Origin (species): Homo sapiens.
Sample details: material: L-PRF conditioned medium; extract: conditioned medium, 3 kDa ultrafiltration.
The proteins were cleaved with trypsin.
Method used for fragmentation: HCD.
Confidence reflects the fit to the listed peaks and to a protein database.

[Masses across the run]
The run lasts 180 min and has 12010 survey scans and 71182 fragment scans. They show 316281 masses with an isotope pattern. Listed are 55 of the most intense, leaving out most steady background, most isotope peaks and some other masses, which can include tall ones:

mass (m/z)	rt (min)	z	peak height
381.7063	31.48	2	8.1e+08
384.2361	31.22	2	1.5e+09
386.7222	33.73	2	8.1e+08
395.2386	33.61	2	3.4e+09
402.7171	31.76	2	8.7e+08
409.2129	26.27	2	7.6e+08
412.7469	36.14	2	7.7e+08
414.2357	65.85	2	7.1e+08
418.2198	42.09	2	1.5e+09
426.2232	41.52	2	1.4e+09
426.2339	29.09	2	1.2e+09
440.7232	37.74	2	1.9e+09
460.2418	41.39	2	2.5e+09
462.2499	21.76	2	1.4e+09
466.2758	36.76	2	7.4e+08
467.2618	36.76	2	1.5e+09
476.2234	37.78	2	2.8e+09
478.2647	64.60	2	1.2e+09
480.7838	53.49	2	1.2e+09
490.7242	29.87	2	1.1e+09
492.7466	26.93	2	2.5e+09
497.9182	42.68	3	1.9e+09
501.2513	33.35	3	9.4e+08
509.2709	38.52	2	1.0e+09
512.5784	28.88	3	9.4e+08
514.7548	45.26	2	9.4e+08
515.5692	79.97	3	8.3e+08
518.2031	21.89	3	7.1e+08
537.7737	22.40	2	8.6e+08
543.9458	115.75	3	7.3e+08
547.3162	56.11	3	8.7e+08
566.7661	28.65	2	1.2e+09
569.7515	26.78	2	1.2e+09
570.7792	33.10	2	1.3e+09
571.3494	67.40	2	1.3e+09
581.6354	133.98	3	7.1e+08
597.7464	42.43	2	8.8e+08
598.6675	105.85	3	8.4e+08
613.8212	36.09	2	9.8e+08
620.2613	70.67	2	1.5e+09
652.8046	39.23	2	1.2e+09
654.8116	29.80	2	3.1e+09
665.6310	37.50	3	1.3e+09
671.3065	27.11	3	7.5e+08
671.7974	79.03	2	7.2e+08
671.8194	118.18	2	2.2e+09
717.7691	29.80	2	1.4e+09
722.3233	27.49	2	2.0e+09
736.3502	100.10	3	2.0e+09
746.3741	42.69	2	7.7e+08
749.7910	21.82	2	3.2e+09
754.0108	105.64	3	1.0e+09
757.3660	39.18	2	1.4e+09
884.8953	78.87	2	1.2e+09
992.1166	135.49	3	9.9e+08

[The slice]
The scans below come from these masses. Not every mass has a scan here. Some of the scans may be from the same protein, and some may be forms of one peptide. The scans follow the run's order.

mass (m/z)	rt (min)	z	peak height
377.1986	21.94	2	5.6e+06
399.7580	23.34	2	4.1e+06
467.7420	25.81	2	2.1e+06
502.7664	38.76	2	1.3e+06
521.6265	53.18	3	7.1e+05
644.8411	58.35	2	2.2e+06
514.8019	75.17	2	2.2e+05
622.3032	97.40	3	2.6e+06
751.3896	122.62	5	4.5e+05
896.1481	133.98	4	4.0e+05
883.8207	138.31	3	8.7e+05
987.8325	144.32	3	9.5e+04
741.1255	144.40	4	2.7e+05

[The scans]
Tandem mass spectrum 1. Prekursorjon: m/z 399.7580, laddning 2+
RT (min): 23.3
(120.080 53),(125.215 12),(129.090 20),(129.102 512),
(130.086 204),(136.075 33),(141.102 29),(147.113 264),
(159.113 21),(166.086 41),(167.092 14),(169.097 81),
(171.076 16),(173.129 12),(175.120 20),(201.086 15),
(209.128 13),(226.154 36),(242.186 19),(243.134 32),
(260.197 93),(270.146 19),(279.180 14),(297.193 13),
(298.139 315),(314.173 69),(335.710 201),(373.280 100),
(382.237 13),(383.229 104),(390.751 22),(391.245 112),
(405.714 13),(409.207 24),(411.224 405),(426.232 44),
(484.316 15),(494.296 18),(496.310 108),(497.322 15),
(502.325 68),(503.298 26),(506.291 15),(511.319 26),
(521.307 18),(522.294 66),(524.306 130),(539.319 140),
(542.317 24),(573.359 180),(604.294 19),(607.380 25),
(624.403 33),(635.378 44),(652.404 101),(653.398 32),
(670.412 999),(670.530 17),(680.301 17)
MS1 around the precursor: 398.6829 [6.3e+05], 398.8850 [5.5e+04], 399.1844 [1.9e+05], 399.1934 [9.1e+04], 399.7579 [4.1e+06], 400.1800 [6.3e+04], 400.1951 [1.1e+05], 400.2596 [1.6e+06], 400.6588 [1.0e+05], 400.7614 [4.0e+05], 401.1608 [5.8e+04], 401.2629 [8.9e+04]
Candidate sequences: {"KPAELLK": "firm"}
Source protein: Transketolase (TKT, P29401)
Annotation:
  129.10 y1-H2O
  130.09 y1-NH3
  141.10 internal PA-CO
  147.11 y1
  169.10 internal PA
  201.09 internal AE
  209.13 b2-NH3
  226.15 b2
  242.19 y2-H2O
  243.13 internal EL
  260.20 y2
  279.18 b3-H2O
  297.19 b3
  298.14 internal PAE
  314.17 internal AEL
  335.71 y6 2+
  373.28 y3
  390.75 parent-H2O 2+
  391.25 parent-NH3 2+
  409.21 b4-NH3
  411.22 internal PAEL
  426.23 b4
  484.32 y4-H2O
  502.33 y4
  521.31 b5-H2O
  522.29 b5-NH3
  524.31 internal PAELL
  539.32 b5
  573.36 y5
  624.40 a6
  635.38 b6-NH3
  652.40 b6
  670.41 y6

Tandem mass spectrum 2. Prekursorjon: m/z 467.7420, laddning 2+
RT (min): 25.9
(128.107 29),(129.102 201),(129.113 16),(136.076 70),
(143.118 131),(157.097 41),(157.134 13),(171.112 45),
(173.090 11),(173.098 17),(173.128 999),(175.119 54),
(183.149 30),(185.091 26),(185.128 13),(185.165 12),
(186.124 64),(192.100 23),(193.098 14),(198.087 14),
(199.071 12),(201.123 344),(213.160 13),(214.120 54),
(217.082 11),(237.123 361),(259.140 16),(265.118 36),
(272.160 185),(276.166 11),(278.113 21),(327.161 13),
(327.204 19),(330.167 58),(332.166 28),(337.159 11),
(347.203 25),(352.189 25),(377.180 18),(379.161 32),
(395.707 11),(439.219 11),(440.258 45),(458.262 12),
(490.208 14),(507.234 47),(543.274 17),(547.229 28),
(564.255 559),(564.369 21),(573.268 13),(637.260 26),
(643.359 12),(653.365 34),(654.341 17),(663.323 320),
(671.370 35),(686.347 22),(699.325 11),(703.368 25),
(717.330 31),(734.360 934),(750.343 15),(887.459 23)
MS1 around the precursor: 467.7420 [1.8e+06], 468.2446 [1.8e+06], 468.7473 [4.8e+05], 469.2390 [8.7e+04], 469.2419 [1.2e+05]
Candidate sequences: {"SIAVGC[Carbamidomethyl]ATR": "firm"}
Source protein: Transketolase (TKT, P29401)
Annotation:
  129.10 internal VG-CO
  129.11 imm R
  143.12 internal AV-CO
  157.10 internal VG
  157.13 internal IA-CO
  171.11 internal AV
  173.09 internal AT
  173.13 a2
  175.12 y1
  185.13 internal IA
  201.12 b2
  259.14 y2-NH3
  272.16 b3
  276.17 y2
  332.17 y6 2+
  347.20 y3
  490.21 y4-NH3
  507.23 y4
  547.23 y5-NH3
  564.26 y5
  663.32 y6
  717.33 y7-NH3
  734.36 y7

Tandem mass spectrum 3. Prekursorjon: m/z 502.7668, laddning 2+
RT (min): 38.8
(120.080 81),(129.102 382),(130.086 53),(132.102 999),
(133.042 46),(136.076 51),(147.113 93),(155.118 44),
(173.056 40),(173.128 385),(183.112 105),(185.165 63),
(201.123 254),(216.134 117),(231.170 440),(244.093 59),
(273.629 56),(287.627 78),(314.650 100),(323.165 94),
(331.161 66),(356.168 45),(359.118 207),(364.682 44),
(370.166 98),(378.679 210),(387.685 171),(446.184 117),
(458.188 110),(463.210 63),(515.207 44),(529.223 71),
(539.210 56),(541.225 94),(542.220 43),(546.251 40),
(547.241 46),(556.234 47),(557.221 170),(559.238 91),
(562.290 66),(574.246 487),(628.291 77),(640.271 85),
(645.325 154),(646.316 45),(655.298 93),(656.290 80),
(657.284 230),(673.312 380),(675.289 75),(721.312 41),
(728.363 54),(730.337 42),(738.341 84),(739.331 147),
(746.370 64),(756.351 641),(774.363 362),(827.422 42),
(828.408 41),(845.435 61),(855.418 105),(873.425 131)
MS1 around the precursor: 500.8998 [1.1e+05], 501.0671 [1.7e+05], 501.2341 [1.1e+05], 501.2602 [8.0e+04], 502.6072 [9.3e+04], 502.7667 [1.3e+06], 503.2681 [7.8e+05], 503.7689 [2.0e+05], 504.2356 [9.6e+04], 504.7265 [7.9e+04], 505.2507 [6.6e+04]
Candidate sequences: {"SKDDQVTVI": "firm"}
Source protein: Transketolase (TKT, P29401)
Annotation:
  132.10 y1
  173.13 internal VT-CO
  183.11 internal VT-H2O
  201.12 internal VT
  216.13 b2
  231.17 y2
  244.09 internal DQ
  287.63 b5 2+
  331.16 b3
  359.12 internal DDQ
  378.68 b7-H2O 2+
  387.69 b7 2+
  446.18 b4
  458.19 internal DDQV
  546.25 a5
  556.23 b5-H2O
  557.22 b5-NH3
  574.25 b5
  655.30 b6-H2O
  656.29 b6-NH3
  673.31 b6
  746.37 a7
  756.35 b7-H2O
  774.36 b7
  845.44 a8
  855.42 b8-H2O
  873.43 b8

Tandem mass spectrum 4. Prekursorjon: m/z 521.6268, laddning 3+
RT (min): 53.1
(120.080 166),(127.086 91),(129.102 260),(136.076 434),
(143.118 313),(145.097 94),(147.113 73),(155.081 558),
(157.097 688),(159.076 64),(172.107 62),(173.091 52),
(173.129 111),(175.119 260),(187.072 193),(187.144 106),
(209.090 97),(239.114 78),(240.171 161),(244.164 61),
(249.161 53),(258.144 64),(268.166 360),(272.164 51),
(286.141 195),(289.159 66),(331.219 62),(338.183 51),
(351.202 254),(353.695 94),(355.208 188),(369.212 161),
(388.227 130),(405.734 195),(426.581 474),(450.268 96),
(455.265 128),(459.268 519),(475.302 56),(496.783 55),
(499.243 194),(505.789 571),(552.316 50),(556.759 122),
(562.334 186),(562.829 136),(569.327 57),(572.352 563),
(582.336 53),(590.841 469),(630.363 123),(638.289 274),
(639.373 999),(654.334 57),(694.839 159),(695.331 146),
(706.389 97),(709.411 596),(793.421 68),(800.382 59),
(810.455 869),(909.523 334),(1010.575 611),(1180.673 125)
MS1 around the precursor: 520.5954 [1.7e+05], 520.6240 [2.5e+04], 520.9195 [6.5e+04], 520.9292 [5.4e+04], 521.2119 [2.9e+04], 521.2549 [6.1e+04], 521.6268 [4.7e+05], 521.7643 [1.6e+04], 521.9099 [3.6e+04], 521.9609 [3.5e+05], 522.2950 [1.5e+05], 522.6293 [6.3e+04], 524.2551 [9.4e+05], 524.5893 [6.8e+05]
Candidate sequences: {"VGEPGITVTHLAVNR": "firm"}
Source protein: Transketolase (TKT, P29401)
Annotation:
  127.09 internal PG-CO
  129.10 a2
  155.08 internal PG
  157.10 b2
  159.08 internal GE-CO
  175.12 y1
  187.07 internal GE
  239.11 internal TH
  258.14 a3
  268.17 internal PGI
  286.14 b3
  289.16 y2
  338.18 internal VTH
  355.21 y6 2+
  369.21 internal PGIT
  388.23 y3
  405.73 y7 2+
  426.58 y12 3+
  455.27 y8 2+
  459.27 y4
  496.78 y9-H2O 2+
  505.79 y9 2+
  562.33 y10 2+
  569.33 internal PGITVT
  572.35 y5
  582.34 y11-NH3 2+
  590.84 y11 2+
  630.36 y12-H2O 2+
  639.37 y12 2+
  654.33 b7
  709.41 y6
  793.42 y7-NH3
  810.46 y7
  909.52 y8
  1010.58 y9
  1180.67 y11

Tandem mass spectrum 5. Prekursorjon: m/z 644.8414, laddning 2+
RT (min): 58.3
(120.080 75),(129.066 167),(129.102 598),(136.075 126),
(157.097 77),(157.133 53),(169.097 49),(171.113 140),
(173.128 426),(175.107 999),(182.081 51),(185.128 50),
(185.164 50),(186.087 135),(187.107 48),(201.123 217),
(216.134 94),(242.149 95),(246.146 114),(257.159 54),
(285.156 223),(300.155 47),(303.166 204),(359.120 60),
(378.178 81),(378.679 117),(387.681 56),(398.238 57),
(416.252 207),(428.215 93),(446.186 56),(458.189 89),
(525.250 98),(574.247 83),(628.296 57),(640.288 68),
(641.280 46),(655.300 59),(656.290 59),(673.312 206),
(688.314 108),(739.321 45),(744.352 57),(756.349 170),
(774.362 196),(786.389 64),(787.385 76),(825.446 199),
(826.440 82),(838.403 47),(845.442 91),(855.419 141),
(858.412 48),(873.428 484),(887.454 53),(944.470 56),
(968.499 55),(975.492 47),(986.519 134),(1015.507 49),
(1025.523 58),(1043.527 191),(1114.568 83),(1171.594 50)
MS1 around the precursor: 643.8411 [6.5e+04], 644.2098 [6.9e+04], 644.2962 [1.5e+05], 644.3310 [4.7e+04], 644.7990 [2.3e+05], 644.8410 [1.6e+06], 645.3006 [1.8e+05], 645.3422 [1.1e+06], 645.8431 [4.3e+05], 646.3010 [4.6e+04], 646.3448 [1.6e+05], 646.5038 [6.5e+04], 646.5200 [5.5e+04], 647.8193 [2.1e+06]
Relative to scan 3, this peptide measures about 284.15 Da heavier. Shared peaks include that scan's b2, b4, b5, b6, b7, b7 2+ and b8. Moved by the same mass: scan 3's y1 to 416.25 (y5 here).
Candidate sequences: {"SKDDQVTVIGAGV": "firm"}
Source protein: Transketolase (TKT, P29401)
Annotation:
  129.07 internal GA
  157.10 y2-H2O
  171.11 internal IG
  173.13 internal VT-CO
  175.11 y2
  186.09 internal GAG
  201.12 internal VT
  216.13 b2
  242.15 internal IGA
  246.15 y3
  285.16 y4-H2O
  303.17 y4
  359.12 internal DDQ
  378.68 b7-H2O 2+
  387.68 b7 2+
  416.25 y5
  428.22 b8-H2O 2+
  446.19 b4
  458.19 internal DDQV
  574.25 b5
  655.30 b6-H2O
  656.29 b6-NH3
  673.31 b6
  756.35 b7-H2O
  774.36 b7
  855.42 b8-H2O
  873.43 b8
  968.50 b9-H2O
  986.52 b9
  1025.52 b10-H2O
  1043.53 b10
  1114.57 b11
  1171.59 b12

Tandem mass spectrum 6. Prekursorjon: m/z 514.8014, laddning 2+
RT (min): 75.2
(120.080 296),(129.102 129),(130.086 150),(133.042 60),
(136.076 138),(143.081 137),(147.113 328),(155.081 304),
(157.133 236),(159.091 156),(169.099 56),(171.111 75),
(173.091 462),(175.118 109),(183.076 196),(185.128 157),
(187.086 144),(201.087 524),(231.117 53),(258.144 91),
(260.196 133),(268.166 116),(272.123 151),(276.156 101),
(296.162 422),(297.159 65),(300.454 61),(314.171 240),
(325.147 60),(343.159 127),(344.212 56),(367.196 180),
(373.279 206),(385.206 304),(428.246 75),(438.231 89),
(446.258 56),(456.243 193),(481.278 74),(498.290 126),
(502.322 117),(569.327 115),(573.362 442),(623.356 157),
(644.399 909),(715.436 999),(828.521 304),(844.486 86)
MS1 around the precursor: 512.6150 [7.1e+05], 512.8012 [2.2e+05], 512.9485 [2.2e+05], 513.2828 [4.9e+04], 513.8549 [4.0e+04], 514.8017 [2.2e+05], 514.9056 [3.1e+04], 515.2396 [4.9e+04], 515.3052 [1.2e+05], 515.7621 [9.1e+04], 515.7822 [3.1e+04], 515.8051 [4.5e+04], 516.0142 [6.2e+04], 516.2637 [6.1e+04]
Candidate sequences: {"EALAAAELLK": "firm"}
Source protein: Transketolase (TKT, P29401)
Annotation:
  129.10 y1-H2O
  130.09 y1-NH3
  143.08 internal AA
  147.11 y1
  157.13 internal AL-CO
  173.09 a2
  183.08 b2-H2O
  185.13 internal AL
  201.09 b2
  260.20 y2
  272.12 internal AAE
  296.16 b3-H2O
  314.17 b3
  343.16 internal AAAE
  367.20 b4-H2O
  373.28 y3
  385.21 b4
  438.23 b5-H2O
  456.24 b5
  502.32 y4
  573.36 y5
  644.40 y6
  715.44 y7
  828.52 y8

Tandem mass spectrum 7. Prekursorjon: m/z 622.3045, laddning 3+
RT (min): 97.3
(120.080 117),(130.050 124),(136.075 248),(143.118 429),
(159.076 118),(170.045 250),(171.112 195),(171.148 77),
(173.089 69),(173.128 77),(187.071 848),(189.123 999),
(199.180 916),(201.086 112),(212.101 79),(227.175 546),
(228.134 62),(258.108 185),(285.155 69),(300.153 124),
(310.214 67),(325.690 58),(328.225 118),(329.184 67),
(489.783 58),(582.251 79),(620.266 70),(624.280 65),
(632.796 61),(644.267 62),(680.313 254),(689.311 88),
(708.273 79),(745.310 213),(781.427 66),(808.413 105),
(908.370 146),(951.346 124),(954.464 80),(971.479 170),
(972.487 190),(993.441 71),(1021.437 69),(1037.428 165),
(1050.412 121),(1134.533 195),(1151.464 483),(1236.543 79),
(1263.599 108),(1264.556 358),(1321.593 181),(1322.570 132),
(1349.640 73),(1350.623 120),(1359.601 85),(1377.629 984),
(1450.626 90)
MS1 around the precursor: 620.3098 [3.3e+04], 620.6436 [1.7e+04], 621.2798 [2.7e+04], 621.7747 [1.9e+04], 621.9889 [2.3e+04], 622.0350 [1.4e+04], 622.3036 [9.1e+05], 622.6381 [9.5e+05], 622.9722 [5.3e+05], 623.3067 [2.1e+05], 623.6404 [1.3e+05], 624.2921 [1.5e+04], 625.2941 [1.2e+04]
Candidate sequences: {"ILTVEDHYYEGGIGEAV": "firm"}
Source protein: Transketolase (TKT, P29401)
Annotation:
  136.08 imm Y
  159.08 internal EG-CO
  171.11 y2-H2O
  187.07 internal EG
  189.12 y2
  199.18 a2
  201.09 internal EA
  227.18 b2
  228.13 internal GGI
  258.11 internal GEA
  285.16 internal GGIG
  300.15 y3-H2O
  310.21 b3-H2O
  328.23 b3
  680.31 b12-H2O 2+
  689.31 b12 2+
  808.41 b7
  971.48 b8
  972.49 b8 13C
  1134.53 b9
  1263.60 b10
  1349.64 a12
  1359.60 b12-H2O
  1377.63 b12

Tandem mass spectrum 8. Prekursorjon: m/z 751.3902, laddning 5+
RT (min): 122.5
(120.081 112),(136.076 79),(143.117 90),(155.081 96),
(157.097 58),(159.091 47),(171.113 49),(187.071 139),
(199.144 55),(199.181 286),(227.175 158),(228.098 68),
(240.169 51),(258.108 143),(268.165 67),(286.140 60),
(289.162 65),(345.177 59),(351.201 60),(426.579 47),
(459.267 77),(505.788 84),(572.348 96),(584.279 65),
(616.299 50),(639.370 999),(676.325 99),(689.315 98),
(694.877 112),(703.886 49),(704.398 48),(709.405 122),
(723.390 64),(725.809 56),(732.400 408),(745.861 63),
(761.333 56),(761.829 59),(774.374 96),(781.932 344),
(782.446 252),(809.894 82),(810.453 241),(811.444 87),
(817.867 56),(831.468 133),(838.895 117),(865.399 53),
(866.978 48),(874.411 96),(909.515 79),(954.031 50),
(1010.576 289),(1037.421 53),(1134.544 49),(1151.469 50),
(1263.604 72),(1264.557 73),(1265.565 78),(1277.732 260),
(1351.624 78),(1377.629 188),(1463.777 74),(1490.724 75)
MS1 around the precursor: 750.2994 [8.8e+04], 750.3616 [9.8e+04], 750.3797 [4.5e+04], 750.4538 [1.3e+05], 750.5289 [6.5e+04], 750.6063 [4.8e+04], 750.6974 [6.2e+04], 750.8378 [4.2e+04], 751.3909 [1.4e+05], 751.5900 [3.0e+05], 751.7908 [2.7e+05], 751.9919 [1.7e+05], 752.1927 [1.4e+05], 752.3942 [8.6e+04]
Against scan 7, this peptide measures about 1888.02 Da heavier. Shared peaks include scan 7's b2, b9, b10, b12 and b12 2+.
Candidate sequences: {"ILTVEDHYYEGGIGEAVSSAVVGEPGITVTHLAVNR": "firm"}
Source protein: Transketolase (TKT, P29401)
Annotation:
  136.08 imm Y
  143.12 internal GI-CO
  155.08 internal PG
  157.10 internal VG
  171.11 internal GI
  187.07 internal EG
  199.14 internal VV
  199.18 a2
  227.18 b2
  258.11 internal GEA
  268.17 internal PGI
  286.14 internal VGE
  289.16 y2
  345.18 internal AVSS
  426.58 y12 3+
  459.27 y4
  505.79 y9 2+
  572.35 y5
  639.37 y12 2+
  689.32 b12 2+
  694.88 y13-H2O 2+
  703.89 y13 2+
  709.41 y6
  723.39 y14-H2O 2+
  732.40 y14 2+
  745.86 b13 2+
  774.37 b14 2+
  781.93 y15 2+
  810.45 y7
  831.47 y16 2+
  838.90 b15 2+
  865.40 b16-H2O 2+
  866.98 y17 2+
  874.41 b16 2+
  909.52 y8
  954.03 y19 2+
  1010.58 y9
  1134.54 b9
  1263.60 b10
  1277.73 y12
  1377.63 b12
  1463.78 y14
  1490.72 b13

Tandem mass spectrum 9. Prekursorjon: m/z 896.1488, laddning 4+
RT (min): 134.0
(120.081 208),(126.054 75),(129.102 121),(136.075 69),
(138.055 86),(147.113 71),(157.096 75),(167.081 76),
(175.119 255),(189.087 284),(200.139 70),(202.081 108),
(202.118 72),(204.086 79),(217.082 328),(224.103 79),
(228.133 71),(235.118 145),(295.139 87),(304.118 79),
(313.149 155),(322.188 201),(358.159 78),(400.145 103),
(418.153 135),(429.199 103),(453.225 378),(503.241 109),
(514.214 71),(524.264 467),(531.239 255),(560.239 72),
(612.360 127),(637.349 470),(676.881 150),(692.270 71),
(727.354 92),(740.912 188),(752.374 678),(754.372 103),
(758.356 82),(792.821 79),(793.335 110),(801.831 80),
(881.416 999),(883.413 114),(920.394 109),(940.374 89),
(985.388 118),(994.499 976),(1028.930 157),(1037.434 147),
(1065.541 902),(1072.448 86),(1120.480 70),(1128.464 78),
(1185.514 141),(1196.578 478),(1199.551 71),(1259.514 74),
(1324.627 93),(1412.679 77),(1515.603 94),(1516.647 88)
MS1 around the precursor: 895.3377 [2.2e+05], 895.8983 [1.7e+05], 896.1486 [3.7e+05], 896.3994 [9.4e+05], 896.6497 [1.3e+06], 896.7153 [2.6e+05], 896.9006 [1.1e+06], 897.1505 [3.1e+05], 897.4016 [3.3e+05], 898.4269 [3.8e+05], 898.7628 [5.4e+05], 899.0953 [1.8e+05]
Candidate sequences: {"SESNINLC[Carbamidomethyl]GSHC[Carbamidomethyl]GVSIGEDGPSQMALEDLAMFR": "firm"}
Source protein: Transketolase (TKT, P29401)
Annotation:
  120.08 imm F
  129.10 internal GV-CO
  157.10 internal GV
  175.12 y1
  189.09 a2
  200.14 internal NI-CO
  202.08 internal SN
  217.08 b2
  228.13 internal NI
  295.14 internal PSQ-H2O
  304.12 b3
  313.15 internal PSQ
  322.19 y2
  358.16 internal LED
  400.15 b4-H2O
  418.15 b4
  429.20 internal ALED
  453.23 y3
  503.24 a5
  514.21 b5-NH3
  524.26 y4
  531.24 b5
  637.35 y5
  752.37 y6
  758.36 b7
  792.82 b15-H2O 2+
  793.34 b15-NH3 2+
  801.83 b15 2+
  881.42 y7
  994.50 y8
  1028.93 b20-NH3 2+
  1037.43 b20 2+
  1065.54 y9
  1120.48 b22-H2O 2+
  1196.58 y10
  1324.63 y11
  1515.60 b14

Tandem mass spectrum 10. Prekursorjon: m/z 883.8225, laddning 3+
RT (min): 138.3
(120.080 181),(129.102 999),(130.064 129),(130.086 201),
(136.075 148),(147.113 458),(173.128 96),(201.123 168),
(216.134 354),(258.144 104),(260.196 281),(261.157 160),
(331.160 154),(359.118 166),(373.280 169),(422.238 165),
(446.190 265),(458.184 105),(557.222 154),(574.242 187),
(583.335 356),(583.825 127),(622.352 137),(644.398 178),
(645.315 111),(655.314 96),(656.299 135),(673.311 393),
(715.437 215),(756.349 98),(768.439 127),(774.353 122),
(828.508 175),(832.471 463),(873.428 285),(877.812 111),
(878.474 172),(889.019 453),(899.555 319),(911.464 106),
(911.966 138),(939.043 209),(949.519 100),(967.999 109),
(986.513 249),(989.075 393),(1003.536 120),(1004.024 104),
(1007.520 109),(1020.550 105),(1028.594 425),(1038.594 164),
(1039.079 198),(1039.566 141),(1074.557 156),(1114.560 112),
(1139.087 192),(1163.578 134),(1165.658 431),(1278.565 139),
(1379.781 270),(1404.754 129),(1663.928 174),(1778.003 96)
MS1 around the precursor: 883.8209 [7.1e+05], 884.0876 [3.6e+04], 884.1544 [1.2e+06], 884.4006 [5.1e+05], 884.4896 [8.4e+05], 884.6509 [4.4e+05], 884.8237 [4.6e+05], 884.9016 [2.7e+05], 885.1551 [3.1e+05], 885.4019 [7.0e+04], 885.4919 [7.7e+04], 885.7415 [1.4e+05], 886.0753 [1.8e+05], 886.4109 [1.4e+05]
Relative to scan 5, the neutral mass is about 1360.78 Da heavier. Recurring here: scan 5's b2, b4, b5, b6, b7, b8, b9 and b11. Shifted by that mass: scan 5's y4 to 1663.93 (y17 here).
Candidate sequences: {"SKDDQVTVIGAGVTLHEALAAAELLK": "firm"}
Source protein: Transketolase (TKT, P29401)
Annotation:
  129.10 y1-H2O
  130.09 y1-NH3
  147.11 y1
  173.13 internal VT-CO
  201.12 internal VT
  216.13 b2
  258.14 internal GVT
  260.20 y2
  331.16 b3
  359.12 internal DDQ
  373.28 y3
  446.19 b4
  458.18 internal DDQV
  557.22 b5-NH3
  574.24 b5
  583.34 y11 2+
  644.40 y6
  645.32 a6
  655.31 b6-H2O
  656.30 b6-NH3
  673.31 b6
  715.44 y7
  756.35 b7-H2O
  768.44 y15 2+
  774.35 b7
  828.51 y8
  832.47 y17 2+
  873.43 b8
  877.81 parent-H2O 3+
  889.02 y18 2+
  899.56 y9
  911.46 b18 2+
  911.97 b18 2+ 13C
  968.00 b19 2+
  986.51 b9
  989.08 y20 2+
  1003.54 b20 2+
  1028.59 y10
  1038.59 y21 2+
  1074.56 b22 2+
  1114.56 b11
  1139.09 b23 2+
  1165.66 y11
  1379.78 y13
  1663.93 y17

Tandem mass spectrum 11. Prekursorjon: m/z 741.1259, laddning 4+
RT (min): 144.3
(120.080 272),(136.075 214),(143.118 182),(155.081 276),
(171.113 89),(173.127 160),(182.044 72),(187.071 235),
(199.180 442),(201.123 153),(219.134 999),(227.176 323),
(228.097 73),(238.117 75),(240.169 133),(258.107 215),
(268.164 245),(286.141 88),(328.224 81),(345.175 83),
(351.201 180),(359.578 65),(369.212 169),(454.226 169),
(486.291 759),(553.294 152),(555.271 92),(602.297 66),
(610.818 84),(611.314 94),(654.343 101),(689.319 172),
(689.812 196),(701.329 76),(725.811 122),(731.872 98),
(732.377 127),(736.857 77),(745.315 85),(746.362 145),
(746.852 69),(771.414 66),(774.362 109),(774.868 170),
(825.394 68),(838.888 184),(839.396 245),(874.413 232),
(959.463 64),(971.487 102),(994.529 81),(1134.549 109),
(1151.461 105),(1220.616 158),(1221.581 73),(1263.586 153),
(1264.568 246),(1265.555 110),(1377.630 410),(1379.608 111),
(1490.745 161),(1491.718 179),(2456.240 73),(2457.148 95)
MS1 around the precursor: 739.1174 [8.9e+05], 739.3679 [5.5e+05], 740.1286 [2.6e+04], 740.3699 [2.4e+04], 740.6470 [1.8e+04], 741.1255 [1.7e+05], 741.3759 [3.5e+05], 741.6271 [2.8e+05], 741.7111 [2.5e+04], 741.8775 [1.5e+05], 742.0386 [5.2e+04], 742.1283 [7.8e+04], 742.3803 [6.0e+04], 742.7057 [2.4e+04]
Against scan 8, this peptide measures about 791.44 Da lighter. The peaks in common include that scan's b2, b9, b10, b12, b12 2+, b14 2+, b15 2+ and b16 2+. Shifted by that mass: that scan's y9 to 219.13 (y2 here), y12 to 486.29 (y5 here).
Candidate sequences: {"ILTVEDHYYEGGIGEAVSSAVVGEPGITV": "good"}
Source protein: Transketolase (TKT, P29401)
Annotation:
  136.08 imm Y
  143.12 internal GI-CO
  155.08 internal PG
  171.11 internal GI
  187.07 internal EG
  199.18 a2
  201.12 y2-H2O
  219.13 y2
  227.18 b2
  258.11 internal GEA
  268.16 internal PGI
  286.14 internal VGE
  328.22 b3
  345.18 internal AVSS
  369.21 internal PGIT
  486.29 y5
  654.34 y7-H2O
  689.32 b12 2+
  736.86 parent-NH3 4+
  771.41 y8
  774.36 b14 2+
  774.87 b14 2+ 13C
  838.89 b15 2+
  839.40 b15 2+ 13C
  874.41 b16 2+
  971.49 b8
  1134.55 b9
  1263.59 b10
  1377.63 b12

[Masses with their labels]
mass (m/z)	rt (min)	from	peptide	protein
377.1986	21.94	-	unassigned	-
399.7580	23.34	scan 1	KPAELLK	TKT
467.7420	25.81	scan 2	SIAVGC[Carbamidomethyl]ATR	TKT
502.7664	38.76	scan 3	SKDDQVTVI	TKT
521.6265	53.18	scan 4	VGEPGITVTHLAVNR	TKT
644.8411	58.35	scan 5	SKDDQVTVIGAGV	TKT
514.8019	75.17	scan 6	EALAAAELLK	TKT
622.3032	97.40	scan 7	ILTVEDHYYEGGIGEAV	TKT
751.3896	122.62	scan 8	ILTVEDHYYEGGIGEAVSSAVVGEPGITVTHLAVNR	TKT
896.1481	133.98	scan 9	SESNINLC[Carbamidomethyl]GSHC[Carbamidomethyl]GVSIGEDGPSQMALEDLAMFR	TKT
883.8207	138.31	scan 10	SKDDQVTVIGAGVTLHEALAAAELLK	TKT
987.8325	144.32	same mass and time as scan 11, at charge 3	ILTVEDHYYEGGIGEAVSSAVVGEPGITV	TKT
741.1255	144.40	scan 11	ILTVEDHYYEGGIGEAVSSAVVGEPGITV	TKT

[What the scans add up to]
- Scans 1, 2, 3, 4, 5, 6, 7, 8, 9, 10 and 11: 11 peptides of Transketolase (TKT, P29401). These scans cover residues 371-379, 406-438, 498-523, 556-591 and 597-603 of its 623 residues.